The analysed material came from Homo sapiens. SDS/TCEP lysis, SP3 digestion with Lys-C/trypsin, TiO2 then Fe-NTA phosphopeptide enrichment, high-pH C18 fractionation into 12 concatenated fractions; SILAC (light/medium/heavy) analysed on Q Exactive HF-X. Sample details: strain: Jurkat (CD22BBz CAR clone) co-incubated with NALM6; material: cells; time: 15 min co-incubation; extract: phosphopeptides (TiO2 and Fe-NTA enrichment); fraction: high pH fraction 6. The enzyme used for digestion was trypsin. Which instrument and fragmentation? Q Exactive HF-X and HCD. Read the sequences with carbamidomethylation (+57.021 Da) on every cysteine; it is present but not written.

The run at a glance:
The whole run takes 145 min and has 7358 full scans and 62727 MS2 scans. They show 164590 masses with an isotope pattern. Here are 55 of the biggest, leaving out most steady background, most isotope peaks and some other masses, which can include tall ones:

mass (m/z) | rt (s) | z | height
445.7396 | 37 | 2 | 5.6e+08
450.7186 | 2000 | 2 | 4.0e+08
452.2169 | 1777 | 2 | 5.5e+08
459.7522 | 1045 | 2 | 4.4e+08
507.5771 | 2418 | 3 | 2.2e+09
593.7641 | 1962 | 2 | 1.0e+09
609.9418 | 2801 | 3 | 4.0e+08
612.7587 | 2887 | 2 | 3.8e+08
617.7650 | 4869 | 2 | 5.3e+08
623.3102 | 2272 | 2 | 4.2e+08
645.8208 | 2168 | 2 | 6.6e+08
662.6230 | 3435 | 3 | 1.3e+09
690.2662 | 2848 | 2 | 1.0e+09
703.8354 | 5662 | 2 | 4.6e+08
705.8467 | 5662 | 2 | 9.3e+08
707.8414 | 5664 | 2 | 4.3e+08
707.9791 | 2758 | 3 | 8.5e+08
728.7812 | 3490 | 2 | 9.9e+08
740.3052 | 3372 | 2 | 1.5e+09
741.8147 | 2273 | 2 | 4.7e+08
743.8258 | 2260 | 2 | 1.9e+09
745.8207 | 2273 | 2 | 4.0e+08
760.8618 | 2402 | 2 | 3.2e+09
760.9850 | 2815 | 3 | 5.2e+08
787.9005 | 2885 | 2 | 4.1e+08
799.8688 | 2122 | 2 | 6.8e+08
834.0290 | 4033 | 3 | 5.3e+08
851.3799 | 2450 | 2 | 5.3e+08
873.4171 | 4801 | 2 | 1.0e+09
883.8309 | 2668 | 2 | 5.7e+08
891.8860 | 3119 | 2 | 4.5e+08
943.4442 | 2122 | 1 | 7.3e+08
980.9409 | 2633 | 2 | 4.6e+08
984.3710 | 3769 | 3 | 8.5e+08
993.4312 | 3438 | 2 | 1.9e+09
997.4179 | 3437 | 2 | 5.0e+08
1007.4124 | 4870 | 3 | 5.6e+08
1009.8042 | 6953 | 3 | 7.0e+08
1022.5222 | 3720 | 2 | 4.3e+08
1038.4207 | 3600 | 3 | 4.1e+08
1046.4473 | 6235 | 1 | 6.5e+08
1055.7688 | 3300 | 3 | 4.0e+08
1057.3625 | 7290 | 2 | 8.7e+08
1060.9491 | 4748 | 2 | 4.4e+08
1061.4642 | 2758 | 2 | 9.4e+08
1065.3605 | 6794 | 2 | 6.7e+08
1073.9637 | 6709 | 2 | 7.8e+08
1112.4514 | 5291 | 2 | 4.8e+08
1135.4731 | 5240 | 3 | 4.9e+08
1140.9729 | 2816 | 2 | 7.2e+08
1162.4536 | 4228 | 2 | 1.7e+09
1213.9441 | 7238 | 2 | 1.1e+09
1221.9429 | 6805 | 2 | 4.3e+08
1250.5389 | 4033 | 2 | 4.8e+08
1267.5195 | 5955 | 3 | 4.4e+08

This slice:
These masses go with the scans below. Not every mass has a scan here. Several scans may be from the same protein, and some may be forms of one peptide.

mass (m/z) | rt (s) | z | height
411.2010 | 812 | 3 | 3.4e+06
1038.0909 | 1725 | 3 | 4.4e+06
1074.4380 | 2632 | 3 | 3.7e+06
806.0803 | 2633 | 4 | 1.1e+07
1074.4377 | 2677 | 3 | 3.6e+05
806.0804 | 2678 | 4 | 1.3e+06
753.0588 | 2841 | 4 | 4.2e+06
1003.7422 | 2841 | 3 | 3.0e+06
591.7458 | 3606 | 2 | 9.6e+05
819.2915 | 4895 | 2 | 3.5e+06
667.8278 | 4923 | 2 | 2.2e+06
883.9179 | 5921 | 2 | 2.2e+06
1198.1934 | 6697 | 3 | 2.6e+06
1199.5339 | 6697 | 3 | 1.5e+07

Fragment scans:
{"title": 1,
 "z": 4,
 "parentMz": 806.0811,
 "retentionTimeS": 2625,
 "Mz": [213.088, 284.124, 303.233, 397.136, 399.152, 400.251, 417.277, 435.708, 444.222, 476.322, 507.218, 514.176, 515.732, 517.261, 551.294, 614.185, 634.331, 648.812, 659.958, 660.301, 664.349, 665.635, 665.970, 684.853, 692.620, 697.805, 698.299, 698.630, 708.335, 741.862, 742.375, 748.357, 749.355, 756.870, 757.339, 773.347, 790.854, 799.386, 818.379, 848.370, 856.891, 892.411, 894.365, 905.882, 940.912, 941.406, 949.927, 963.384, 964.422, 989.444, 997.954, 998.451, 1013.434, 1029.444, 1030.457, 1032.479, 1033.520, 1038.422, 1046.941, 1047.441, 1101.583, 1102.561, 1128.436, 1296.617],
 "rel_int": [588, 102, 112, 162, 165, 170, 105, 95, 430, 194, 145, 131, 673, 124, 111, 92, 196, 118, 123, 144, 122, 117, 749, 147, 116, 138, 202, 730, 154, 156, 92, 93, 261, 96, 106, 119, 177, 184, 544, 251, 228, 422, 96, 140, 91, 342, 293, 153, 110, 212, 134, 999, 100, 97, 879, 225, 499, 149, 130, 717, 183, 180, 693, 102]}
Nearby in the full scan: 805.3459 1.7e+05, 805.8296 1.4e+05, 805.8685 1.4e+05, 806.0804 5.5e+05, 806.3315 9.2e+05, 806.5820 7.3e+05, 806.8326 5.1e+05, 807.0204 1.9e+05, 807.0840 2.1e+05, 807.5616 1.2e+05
Likeliest peptide: K(+4.03)GLNGCDS(+79.97)PDPDADDSVGHS(+79.97)PESEDK(+4.03)YR(+6.02)
How sure: almost certain
Other candidates: none in contention
Peak assignments: 998.45 -> y18-H3PO4++ | 1030.46 -> b10-H3PO4 | 698.63 -> y18+++ | 1047.44 -> y18++ | 1128.44 -> b10 | 515.73 -> b10-H3PO4++ | 213.09 -> internal PD | 818.38 -> b8-H3PO4 | 1033.52 -> y8 | 892.41 -> y16-H3PO4++ | 941.41 -> y16++ | 949.93 -> y17-H3PO4++ | 749.36 -> b7 | 848.37 -> y14++ | 856.89 -> y15-H3PO4++ | 634.33 -> b6 | 476.32 -> y3 | 799.39 -> y14-H3PO4++ | 790.85 -> y13++ | 400.25 -> b4-NH3 | 399.15 -> internal DPDA | 741.86 -> y13-H3PO4++ | 905.88 -> y15++ | 697.81 -> y11++ | 514.18 -> internal PDADD | 517.26 -> y8++ | 648.81 -> y11-H3PO4++ | 303.23 -> b3 | 417.28 -> b4 | 1296.62 -> y11-H3PO4 | 284.12 -> internal PDA

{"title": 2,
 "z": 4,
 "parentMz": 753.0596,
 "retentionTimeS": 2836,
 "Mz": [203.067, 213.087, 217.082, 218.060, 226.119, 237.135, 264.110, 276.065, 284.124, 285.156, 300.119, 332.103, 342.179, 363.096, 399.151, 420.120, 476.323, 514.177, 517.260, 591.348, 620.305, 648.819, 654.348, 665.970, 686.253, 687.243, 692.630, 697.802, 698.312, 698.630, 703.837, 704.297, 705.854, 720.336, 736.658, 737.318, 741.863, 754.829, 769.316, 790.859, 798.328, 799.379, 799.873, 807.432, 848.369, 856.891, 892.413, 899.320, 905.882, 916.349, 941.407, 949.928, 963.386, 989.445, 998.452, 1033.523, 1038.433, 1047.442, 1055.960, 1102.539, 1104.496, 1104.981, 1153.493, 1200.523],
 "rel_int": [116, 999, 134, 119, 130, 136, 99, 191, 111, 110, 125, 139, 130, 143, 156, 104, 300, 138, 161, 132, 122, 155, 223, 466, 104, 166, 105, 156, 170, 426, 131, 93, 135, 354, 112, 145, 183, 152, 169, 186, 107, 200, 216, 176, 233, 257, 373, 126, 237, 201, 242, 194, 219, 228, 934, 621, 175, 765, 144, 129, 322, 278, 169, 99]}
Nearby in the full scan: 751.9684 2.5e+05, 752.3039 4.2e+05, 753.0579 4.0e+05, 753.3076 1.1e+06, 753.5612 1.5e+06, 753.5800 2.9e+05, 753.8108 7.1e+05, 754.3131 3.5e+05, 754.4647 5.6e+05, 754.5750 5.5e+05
Relative to scan 1, the neutral mass is about 212.09 Da lighter. Recurring here: scan 1's y8++, y11++, y13++, y14++, y15++, y16++, y18++ and y18+++. Moved by the same mass: that scan's b10 to 916.35 (b9 here).
Likeliest peptide: GLNGCDSPDPDADDSVGHS(+79.97)PESEDK(+4.03)YR(+6.02)
How sure: almost certain
Other candidates: none in contention
Peak assignments: 213.09 -> internal PD | 998.45 -> y18-H3PO4++ | 1047.44 -> y18++ | 1033.52 -> y8 | 698.63 -> y18+++ | 892.41 -> y16-H3PO4++ | 1104.50 -> y20-H3PO4++ | 476.32 -> y3 | 856.89 -> y15-H3PO4++ | 941.41 -> y16++ | 905.88 -> y15++ | 848.37 -> y14++ | 916.35 -> b9 | 799.38 -> y14-H3PO4++ | 949.93 -> y17-H3PO4++ | 276.07 -> internal CD | 790.86 -> y13++ | 741.86 -> y13-H3PO4++ | 807.43 -> y6 | 1038.43 -> y18-H2O++ | 769.32 -> y20+++ | 1153.49 -> y20++ | 687.24 -> b7-NH3 | 517.26 -> y8++ | 399.15 -> internal DPDA | 697.80 -> y11++ | 648.82 -> y11-H3PO4++ | 1055.96 -> y19-H3PO4++ | 363.10 -> internal CDS | 332.10 -> internal NGC | 514.18 -> internal PDADD | 217.08 -> internal ES | 591.35 -> y4 | 342.18 -> b4 | 1102.54 -> y9-H3PO4 | 899.32 -> b9-NH3 | 300.12 -> internal DSP | 620.31 -> y10-H3PO4++ | 218.06 -> internal GC | 203.07 -> internal DS | 284.12 -> internal PDA | 285.16 -> b3 | 798.33 -> y21+++ | 420.12 -> internal GCDS | 686.25 -> b7-H2O | 1200.52 -> y9

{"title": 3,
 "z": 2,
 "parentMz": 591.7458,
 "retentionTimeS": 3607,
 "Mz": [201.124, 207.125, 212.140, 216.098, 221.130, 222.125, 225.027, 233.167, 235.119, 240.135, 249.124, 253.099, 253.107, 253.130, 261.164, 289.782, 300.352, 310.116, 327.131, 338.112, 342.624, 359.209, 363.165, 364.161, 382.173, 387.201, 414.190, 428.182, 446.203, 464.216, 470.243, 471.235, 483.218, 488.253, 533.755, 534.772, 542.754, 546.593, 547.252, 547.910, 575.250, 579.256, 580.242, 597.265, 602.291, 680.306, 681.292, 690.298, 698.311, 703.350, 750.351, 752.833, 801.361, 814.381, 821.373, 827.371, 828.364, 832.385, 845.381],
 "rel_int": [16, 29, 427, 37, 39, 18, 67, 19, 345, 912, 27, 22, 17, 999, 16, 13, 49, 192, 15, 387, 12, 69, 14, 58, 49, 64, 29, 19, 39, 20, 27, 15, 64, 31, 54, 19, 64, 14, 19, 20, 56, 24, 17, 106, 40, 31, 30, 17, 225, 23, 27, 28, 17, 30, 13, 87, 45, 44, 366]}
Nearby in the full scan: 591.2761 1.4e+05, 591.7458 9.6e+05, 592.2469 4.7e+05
Likeliest peptide: S(+79.97)GLFTNTEPH
How sure: almost certain
Other candidates: none in contention
Peak assignments: 253.13 -> y2 | 240.14 -> b3-H3PO4 | 338.11 -> b3 | 845.38 -> y7 | 235.12 -> y2-H2O | 698.31 -> y6 | 310.12 -> a3 | 597.27 -> y5 | 827.37 -> y7-H2O | 225.03 -> b2 | 483.22 -> y4 | 387.20 -> b4-H3PO4 | 542.75 -> prec-H3PO4++ | 364.16 -> y3-H2O | 382.17 -> y3 | 832.39 -> b8-H3PO4 | 602.29 -> b6-H3PO4 | 221.13 -> internal FT-CO | 216.10 -> internal TN | 680.31 -> y6-H2O | 488.25 -> b5-H3PO4 | 414.19 -> y7-H2O++ | 249.12 -> internal FT | 579.26 -> y5-H2O | 464.22 -> internal FTNT | 580.24 -> y5-NH3 | 363.17 -> internal FTN

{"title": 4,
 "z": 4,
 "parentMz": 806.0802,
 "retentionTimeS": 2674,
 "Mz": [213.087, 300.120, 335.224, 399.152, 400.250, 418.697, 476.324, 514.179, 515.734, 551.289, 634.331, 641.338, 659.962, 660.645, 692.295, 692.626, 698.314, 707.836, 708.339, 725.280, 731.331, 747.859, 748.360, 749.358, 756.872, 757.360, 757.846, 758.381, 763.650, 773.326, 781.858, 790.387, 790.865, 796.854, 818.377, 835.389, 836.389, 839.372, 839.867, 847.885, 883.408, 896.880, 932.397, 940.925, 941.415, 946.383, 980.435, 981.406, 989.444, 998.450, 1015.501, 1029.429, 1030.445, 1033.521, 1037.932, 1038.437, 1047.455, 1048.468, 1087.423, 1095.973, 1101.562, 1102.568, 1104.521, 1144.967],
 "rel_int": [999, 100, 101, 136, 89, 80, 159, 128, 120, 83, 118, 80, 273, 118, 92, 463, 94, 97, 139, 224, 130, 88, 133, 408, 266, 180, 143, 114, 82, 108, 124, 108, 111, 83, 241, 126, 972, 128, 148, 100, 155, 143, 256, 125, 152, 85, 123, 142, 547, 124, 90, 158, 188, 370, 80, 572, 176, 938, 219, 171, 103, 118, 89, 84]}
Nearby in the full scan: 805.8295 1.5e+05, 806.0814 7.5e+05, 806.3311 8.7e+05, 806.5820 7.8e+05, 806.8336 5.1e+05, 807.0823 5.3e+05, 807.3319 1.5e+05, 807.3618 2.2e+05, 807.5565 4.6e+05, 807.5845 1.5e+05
Same precursor as scan 1. A modification may sit on another residue here, which would move the fragments between the two sites. Shared peaks include scan 1's b6, b7, y3 and y8.
Likeliest peptide: K(+4.03)GLNGCDSPDPDADDS(+79.97)VGHS(+79.97)PESEDK(+4.03)YR(+6.02)
How sure: highly likely
Other candidates: none in contention
Peak assignments: 213.09 -> internal PD | 836.39 -> b8 | 1048.47 -> b10 | 1038.44 -> y18-H3PO4++ | 749.36 -> b7 | 1033.52 -> y8 | 932.40 -> y16-H3PO4++ | 818.38 -> b8-H2O | 725.28 -> y18+++ | 1087.42 -> y18++ | 476.32 -> y3 | 896.88 -> y15-H3PO4++ | 399.15 -> internal DPDA | 514.18 -> internal PDADD | 515.73 -> b10-H2O++ | 634.33 -> b6 | 300.12 -> internal DSP | 400.25 -> b4-NH3 | 418.70 -> b8++

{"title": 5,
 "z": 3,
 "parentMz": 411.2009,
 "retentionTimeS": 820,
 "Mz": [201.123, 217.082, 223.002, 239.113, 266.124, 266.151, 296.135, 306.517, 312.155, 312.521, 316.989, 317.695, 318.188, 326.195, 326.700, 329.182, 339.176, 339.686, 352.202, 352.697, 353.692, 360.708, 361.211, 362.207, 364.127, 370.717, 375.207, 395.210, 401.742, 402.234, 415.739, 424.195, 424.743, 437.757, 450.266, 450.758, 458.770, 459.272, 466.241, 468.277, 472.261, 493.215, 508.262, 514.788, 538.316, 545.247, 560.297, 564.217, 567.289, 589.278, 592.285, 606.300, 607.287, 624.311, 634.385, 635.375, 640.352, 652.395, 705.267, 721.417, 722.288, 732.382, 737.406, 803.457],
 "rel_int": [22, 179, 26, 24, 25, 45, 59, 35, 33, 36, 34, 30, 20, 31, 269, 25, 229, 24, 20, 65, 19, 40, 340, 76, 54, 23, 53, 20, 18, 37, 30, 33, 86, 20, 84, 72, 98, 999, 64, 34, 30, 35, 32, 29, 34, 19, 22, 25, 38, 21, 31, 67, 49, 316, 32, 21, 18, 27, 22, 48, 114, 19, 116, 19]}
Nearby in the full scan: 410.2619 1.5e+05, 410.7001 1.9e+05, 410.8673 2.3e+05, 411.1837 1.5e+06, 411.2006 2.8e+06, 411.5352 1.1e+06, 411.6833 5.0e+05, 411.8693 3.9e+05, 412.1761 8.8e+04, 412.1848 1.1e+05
Likeliest peptide: unidentified

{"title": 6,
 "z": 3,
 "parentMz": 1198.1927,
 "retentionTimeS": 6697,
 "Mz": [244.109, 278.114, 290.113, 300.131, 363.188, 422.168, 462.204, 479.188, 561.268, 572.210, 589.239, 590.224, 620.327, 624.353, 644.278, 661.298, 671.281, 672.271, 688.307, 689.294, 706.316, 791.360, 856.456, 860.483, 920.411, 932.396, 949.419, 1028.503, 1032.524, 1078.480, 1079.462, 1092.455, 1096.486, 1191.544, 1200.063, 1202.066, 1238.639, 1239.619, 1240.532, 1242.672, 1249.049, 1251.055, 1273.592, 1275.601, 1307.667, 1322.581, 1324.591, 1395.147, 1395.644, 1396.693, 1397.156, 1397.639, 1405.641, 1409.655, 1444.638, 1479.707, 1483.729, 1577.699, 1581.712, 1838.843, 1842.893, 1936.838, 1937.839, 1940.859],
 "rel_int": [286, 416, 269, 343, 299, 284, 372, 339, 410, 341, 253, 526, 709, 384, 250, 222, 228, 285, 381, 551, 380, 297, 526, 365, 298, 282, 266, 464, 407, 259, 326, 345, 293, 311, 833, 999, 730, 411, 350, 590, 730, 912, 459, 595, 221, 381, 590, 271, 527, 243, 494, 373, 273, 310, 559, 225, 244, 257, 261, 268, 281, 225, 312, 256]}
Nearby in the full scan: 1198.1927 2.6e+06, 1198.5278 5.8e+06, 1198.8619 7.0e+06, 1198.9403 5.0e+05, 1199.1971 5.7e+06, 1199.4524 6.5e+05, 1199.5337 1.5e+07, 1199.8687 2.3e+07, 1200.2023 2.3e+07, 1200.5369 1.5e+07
Likeliest peptide: GSYNGQVGWFPSNYVTEEGDS(+79.97)PLGDHVGSLSEK
How sure: highly likely
Other candidates: none in contention
Peak assignments: 1200.06 -> y23-H3PO4++ | 1238.64 -> y12 | 1249.05 -> y23++ | 620.33 -> y6 | 689.29 -> b7-NH3 | 1395.64 -> y26-H3PO4++ isotope | 590.22 -> b6-NH3 | 856.46 -> y8 | 1028.50 -> y10 | 1273.59 -> y24-H3PO4++ | 278.11 -> internal YN | 561.27 -> internal PSNYV | 688.31 -> b7-H2O | 1322.58 -> y24++ | 706.32 -> b7 | 1240.53 -> y23-NH3++ | 300.13 -> internal NGQ | 479.19 -> b5 | 1079.46 -> b10-NH3 | 1937.84 -> y18 isotope | 363.19 -> y3 | 1096.49 -> b10 | 244.11 -> internal GW | 422.17 -> b4 | 932.40 -> b9-NH3 | 1405.64 -> y13 | 1395.15 -> y26-H3PO4++ | 290.11 -> b3-H2O | 1838.84 -> y18-H3PO4 | 949.42 -> b9 | 1078.48 -> b10-H2O | 1577.70 -> y15 | 589.24 -> b6-H2O | 1479.71 -> y15-H3PO4 | 1936.84 -> y18 | 1307.67 -> y13-H3PO4

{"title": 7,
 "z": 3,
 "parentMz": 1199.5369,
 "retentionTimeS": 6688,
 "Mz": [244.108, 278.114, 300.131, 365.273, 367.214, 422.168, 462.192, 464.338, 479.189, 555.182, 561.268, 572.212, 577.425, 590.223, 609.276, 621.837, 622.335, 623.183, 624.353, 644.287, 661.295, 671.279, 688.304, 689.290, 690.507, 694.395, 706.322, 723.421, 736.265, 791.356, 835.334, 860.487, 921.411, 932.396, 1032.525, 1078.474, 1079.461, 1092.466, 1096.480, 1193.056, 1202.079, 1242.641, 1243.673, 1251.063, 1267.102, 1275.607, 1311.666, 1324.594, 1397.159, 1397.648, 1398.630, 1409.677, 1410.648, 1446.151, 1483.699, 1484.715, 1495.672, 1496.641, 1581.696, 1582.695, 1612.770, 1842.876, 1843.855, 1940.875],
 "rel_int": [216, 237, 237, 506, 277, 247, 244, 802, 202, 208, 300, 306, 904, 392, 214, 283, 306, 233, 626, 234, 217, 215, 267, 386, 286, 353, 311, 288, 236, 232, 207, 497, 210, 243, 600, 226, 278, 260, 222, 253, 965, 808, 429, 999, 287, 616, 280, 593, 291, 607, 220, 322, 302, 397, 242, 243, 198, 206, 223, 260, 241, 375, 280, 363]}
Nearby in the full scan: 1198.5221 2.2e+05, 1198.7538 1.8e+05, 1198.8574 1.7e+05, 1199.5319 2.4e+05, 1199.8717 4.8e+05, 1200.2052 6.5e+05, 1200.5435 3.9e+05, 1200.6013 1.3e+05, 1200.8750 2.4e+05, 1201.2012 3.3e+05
Relative to scan 6, the neutral mass is about 4.03 Da heavier. Recurring here: scan 6's b4, b5, b7 and b10. Moved by the same mass: that scan's y3 to 367.21, y6 to 624.35, y8 to 860.49, y10 to 1032.53, y13 to 1409.68.
Likeliest peptide: GSYNGQVGWFPSNYVTEEGDS(+79.97)PLGDHVGSLSEK(+4.03)
How sure: almost certain
Other candidates: none in contention
Peak assignments: 1251.06 -> y23++ | 1202.08 -> y23-H3PO4++ | 1242.64 -> y12 | 624.35 -> y6 | 1275.61 -> y24-H3PO4++ | 1032.53 -> y10 | 1324.59 -> y24++ | 860.49 -> y8 | 1446.15 -> y26++ | 590.22 -> b6-NH3 | 689.29 -> b7-NH3 | 1842.88 -> y18-H3PO4 | 1940.88 -> y18 | 1409.68 -> y13 | 706.32 -> b7 | 622.34 -> y12++ isotope | 561.27 -> internal PSNYV | 1397.16 -> y26-H3PO4++ | 723.42 -> y7 | 621.84 -> y12++ | 1311.67 -> y13-H3PO4 | 1079.46 -> b10-NH3 | 367.21 -> y3 | 688.30 -> b7-H2O | 1582.70 -> y15 isotope | 422.17 -> b4 | 932.40 -> b9-NH3 | 1612.77 -> y16-H3PO4 | 278.11 -> internal YN | 300.13 -> internal NGQ | 791.36 -> y15++ | 1078.47 -> b10-H2O | 1581.70 -> y15 | 1096.48 -> b10 | 244.11 -> internal GW | 479.19 -> b5 | 1495.67 -> y27++

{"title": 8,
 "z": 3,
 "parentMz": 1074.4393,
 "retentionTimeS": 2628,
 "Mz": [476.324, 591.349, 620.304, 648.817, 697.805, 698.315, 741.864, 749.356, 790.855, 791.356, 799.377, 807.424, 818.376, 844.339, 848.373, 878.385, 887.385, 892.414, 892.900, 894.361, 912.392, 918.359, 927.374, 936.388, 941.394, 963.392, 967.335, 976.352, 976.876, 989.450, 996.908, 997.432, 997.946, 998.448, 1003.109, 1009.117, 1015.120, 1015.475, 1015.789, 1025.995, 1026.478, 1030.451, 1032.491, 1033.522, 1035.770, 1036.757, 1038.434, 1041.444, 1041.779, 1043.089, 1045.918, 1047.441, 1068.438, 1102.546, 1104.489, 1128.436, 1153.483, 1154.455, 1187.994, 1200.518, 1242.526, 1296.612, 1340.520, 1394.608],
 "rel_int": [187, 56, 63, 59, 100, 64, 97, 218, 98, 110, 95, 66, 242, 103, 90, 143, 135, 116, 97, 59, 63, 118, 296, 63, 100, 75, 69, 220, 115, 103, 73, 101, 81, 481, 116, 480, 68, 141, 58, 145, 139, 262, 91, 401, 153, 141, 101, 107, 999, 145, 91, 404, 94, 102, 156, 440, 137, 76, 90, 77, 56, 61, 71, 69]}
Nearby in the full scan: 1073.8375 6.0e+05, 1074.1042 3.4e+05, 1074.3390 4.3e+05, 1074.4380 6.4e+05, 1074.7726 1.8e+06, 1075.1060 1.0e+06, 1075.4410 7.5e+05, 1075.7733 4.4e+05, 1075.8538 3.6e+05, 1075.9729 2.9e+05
The same neutral mass as scan 1, in a different charge state and at about the same time. Recurring here: that scan's b10, y3, y8, y11++, y13++, y14++, y16++ and y18++.
Likeliest peptide: K(+4.03)GLNGCDS(+79.97)PDPDADDSVGHS(+79.97)PESEDK(+4.03)YR(+6.02)
How sure: highly likely
Other candidates: none in contention
Peak assignments: 1041.78 -> prec-H3PO4+++ | 998.45 -> y18-H3PO4++ | 1128.44 -> b10 | 1047.44 -> y18++ | 1033.52 -> y8 | 1030.45 -> b10-H3PO4 | 818.38 -> b8-H3PO4 | 749.36 -> b7 | 476.32 -> y3 | 1104.49 -> y20-H3PO4++ | 1153.48 -> y20++ | 892.41 -> y16-H3PO4++ | 791.36 -> y13++ isotope | 1102.55 -> y9-H3PO4 | 1038.43 -> y18-H2O++ | 941.39 -> y16++ | 697.81 -> y11++ | 790.86 -> y13++ | 741.86 -> y13-H3PO4++ | 799.38 -> y14-H3PO4++ | 1068.44 -> prec-H2O+++ | 1045.92 -> b20-H3PO4++ | 1187.99 -> y21-H3PO4++ | 848.37 -> y14++ | 1200.52 -> y9 | 1340.52 -> b12 | 1394.61 -> y11 | 807.42 -> y6 | 620.30 -> y10-H3PO4++ | 1296.61 -> y11-H3PO4 | 648.82 -> y11-H3PO4++ | 1242.53 -> b12-H3PO4 | 591.35 -> y4

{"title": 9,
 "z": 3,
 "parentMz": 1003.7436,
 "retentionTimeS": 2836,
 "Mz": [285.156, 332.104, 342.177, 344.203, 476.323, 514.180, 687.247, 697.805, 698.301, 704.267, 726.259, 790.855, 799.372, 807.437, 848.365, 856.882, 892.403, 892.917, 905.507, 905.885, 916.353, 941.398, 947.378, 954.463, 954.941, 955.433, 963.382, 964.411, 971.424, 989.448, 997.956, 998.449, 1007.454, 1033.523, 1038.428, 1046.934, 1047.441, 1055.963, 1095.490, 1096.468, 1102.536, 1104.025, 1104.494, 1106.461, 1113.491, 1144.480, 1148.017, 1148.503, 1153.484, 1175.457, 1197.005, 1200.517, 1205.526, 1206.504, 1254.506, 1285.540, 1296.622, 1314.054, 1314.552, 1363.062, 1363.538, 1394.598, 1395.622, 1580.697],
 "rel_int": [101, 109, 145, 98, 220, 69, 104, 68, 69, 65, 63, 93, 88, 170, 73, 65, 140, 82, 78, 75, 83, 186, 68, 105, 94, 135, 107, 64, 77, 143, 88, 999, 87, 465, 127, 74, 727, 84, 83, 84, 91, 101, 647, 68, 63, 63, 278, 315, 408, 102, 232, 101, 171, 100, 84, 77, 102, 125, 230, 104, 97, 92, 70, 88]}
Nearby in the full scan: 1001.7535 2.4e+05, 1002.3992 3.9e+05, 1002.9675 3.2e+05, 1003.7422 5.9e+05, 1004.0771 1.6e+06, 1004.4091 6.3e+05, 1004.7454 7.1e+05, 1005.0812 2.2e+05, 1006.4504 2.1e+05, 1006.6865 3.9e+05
Same neutral mass as scan 2, at another charge and at about the same time. The peaks in common include that scan's y9, y11++, y13++, y14++, y15++, y16++, y18++ and y20++.
Likeliest peptide: GLNGCDSPDPDADDSVGHS(+79.97)PESEDK(+4.03)YR(+6.02)
How sure: almost certain
Other candidates: none in contention
Peak assignments: 998.45 -> y18-H3PO4++ | 1047.44 -> y18++ | 1104.49 -> y20-H3PO4++ | 1033.52 -> y8 | 1153.48 -> y20++ | 1148.02 -> y21-H3PO4++ | 1197.01 -> y21++ | 1314.55 -> y24-H3PO4++ isotope | 476.32 -> y3 | 941.40 -> y16++ | 1205.53 -> y22-H3PO4++ | 342.18 -> b4 | 892.40 -> y16-H3PO4++ | 1038.43 -> y18-H2O++ | 1314.05 -> y24-H3PO4++ | 332.10 -> internal NGC | 687.25 -> b7-NH3 | 1296.62 -> y11-H3PO4 | 1200.52 -> y9 | 285.16 -> b3 | 344.20 -> y2 | 790.86 -> y13++ | 1394.60 -> y11 | 1102.54 -> y9-H3PO4 | 1580.70 -> y13 | 799.37 -> y14-H3PO4++ | 1055.96 -> y19-H3PO4++ | 1254.51 -> y22++ | 916.35 -> b9 | 1285.54 -> y23-H3PO4++ | 905.89 -> y15++ | 848.37 -> y14++ | 698.30 -> y11++ isotope | 514.18 -> internal PDADD | 697.81 -> y11++ | 856.88 -> y15-H3PO4++ | 704.27 -> b7 | 1144.48 -> y20-H2O++

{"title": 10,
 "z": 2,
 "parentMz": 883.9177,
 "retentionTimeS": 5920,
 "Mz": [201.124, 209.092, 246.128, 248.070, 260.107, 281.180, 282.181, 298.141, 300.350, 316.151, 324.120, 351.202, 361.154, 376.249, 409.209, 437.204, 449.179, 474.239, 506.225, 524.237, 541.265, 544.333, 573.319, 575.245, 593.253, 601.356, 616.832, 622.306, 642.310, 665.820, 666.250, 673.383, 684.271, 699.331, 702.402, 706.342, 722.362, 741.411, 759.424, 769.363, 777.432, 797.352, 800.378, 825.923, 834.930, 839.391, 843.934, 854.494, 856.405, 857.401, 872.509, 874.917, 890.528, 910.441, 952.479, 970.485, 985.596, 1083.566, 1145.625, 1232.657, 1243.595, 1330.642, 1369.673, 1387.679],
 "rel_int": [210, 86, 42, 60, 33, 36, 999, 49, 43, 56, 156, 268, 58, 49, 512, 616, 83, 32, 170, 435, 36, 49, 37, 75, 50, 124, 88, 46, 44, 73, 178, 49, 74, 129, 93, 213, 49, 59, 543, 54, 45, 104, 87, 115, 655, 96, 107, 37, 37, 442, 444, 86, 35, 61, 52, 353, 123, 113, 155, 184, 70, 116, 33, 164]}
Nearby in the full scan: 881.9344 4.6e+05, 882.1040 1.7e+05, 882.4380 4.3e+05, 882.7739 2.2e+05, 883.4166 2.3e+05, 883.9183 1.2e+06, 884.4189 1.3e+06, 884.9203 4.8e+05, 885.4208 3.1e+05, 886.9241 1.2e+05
Likeliest peptide: Q(+0.98)PDIS(+79.97)CILGTGGKSPR
How sure: highly likely
Other candidates: none in contention
Peak assignments: 834.93 -> prec-H3PO4++ | 759.42 -> y8 | 872.51 -> y9 | 1145.63 -> y11 | 601.36 -> y6 | 985.60 -> y10 | 702.40 -> y7 | 874.92 -> prec-H2O++ | 684.27 -> b6-H3PO4 | 910.44 -> b8-H3PO4 | 741.41 -> y8-H2O | 544.33 -> y5 | 854.49 -> y9-H2O | 573.32 -> y11++

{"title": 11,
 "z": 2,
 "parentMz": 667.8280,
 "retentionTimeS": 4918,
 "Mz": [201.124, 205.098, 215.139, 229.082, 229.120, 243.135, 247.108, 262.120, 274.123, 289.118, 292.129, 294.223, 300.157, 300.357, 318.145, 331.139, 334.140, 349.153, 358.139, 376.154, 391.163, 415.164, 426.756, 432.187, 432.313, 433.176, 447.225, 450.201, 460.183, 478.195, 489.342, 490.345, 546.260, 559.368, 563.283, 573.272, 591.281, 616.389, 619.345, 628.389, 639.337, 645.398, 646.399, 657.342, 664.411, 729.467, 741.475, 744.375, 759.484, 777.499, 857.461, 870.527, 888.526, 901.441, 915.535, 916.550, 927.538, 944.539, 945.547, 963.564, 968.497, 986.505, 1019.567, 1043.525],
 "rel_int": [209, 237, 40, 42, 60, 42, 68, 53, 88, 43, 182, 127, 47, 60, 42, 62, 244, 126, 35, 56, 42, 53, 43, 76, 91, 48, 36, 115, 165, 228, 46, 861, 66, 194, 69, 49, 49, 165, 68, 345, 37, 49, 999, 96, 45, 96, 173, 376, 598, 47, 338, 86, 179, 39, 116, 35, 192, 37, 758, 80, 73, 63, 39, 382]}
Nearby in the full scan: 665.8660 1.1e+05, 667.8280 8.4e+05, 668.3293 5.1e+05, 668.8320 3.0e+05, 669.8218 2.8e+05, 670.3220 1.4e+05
Likeliest peptide: SGFGEISS(+79.97)PVIR(+6.02)
How sure: almost certain
Other candidates: none in contention
Peak assignments: 646.40 -> y6-H3PO4 | 490.35 -> y4 | 945.55 -> y9-H3PO4 | 759.48 -> y7-H3PO4 | 1043.53 -> y9 | 744.38 -> y6 | 857.46 -> y7 | 334.14 -> internal FGE | 205.10 -> internal GF | 478.20 -> b5 | 201.12 -> internal IS | 559.37 -> y5-H3PO4 | 292.13 -> b3 | 888.53 -> y8-H3PO4 | 460.18 -> b5-H2O | 294.22 -> y2 | 349.15 -> b4 | 450.20 -> a5 | 657.34 -> y5 | 274.12 -> b3-H2O | 968.50 -> y8-H2O | 563.28 -> a6 | 986.51 -> y8 | 331.14 -> b4-H2O | 262.12 -> internal GFG | 573.27 -> b6-H2O | 591.28 -> b6 | 300.16 -> internal GEI | 391.16 -> internal GFGE | 243.14 -> internal EI | 215.14 -> internal EI-CO | 639.34 -> y5-H2O | 447.23 -> internal FGEI

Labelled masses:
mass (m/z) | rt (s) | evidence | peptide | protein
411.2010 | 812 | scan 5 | unassigned | -
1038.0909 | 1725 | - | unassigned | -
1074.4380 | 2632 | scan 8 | K(+4.03)GLNGCDS(+79.97)PDPDADDSVGHS(+79.97)PESEDK(+4.03)YR(+6.02) | MEF2C
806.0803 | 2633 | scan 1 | K(+4.03)GLNGCDS(+79.97)PDPDADDSVGHS(+79.97)PESEDK(+4.03)YR(+6.02) | MEF2C
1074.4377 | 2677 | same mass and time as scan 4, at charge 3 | K(+4.03)GLNGCDSPDPDADDS(+79.97)VGHS(+79.97)PESEDK(+4.03)YR(+6.02) | MEF2C
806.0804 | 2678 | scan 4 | K(+4.03)GLNGCDSPDPDADDS(+79.97)VGHS(+79.97)PESEDK(+4.03)YR(+6.02) | MEF2C
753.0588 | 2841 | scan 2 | GLNGCDSPDPDADDSVGHS(+79.97)PESEDK(+4.03)YR(+6.02) | MEF2C
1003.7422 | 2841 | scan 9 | GLNGCDSPDPDADDSVGHS(+79.97)PESEDK(+4.03)YR(+6.02) | MEF2C
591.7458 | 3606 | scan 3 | S(+79.97)GLFTNTEPH | NUP107
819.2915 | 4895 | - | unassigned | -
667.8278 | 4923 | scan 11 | SGFGEISS(+79.97)PVIR(+6.02) | NUP107
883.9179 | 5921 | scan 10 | Q(+0.98)PDIS(+79.97)CILGTGGKSPR | NUP107
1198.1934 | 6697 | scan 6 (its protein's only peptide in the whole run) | GSYNGQVGWFPSNYVTEEGDS(+79.97)PLGDHVGSLSEK | NCK1 (rests on one peptide)
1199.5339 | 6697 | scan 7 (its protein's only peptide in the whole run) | GSYNGQVGWFPSNYVTEEGDS(+79.97)PLGDHVGSLSEK(+4.03) | NCK1 (rests on one peptide)

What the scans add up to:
- Scans 1, 2, 4, 8 and 9: 2 peptides of Myocyte-specific enhancer factor 2C (MEF2C, Q06413). These scans cover residues 91-118 of its 473 residues.
- Scans 3, 10 and 11: 3 peptides of Nuclear pore complex protein Nup107 (NUP107, P57740). These scans cover residues 4-15, 73-88 and 119-128 of its 925 residues.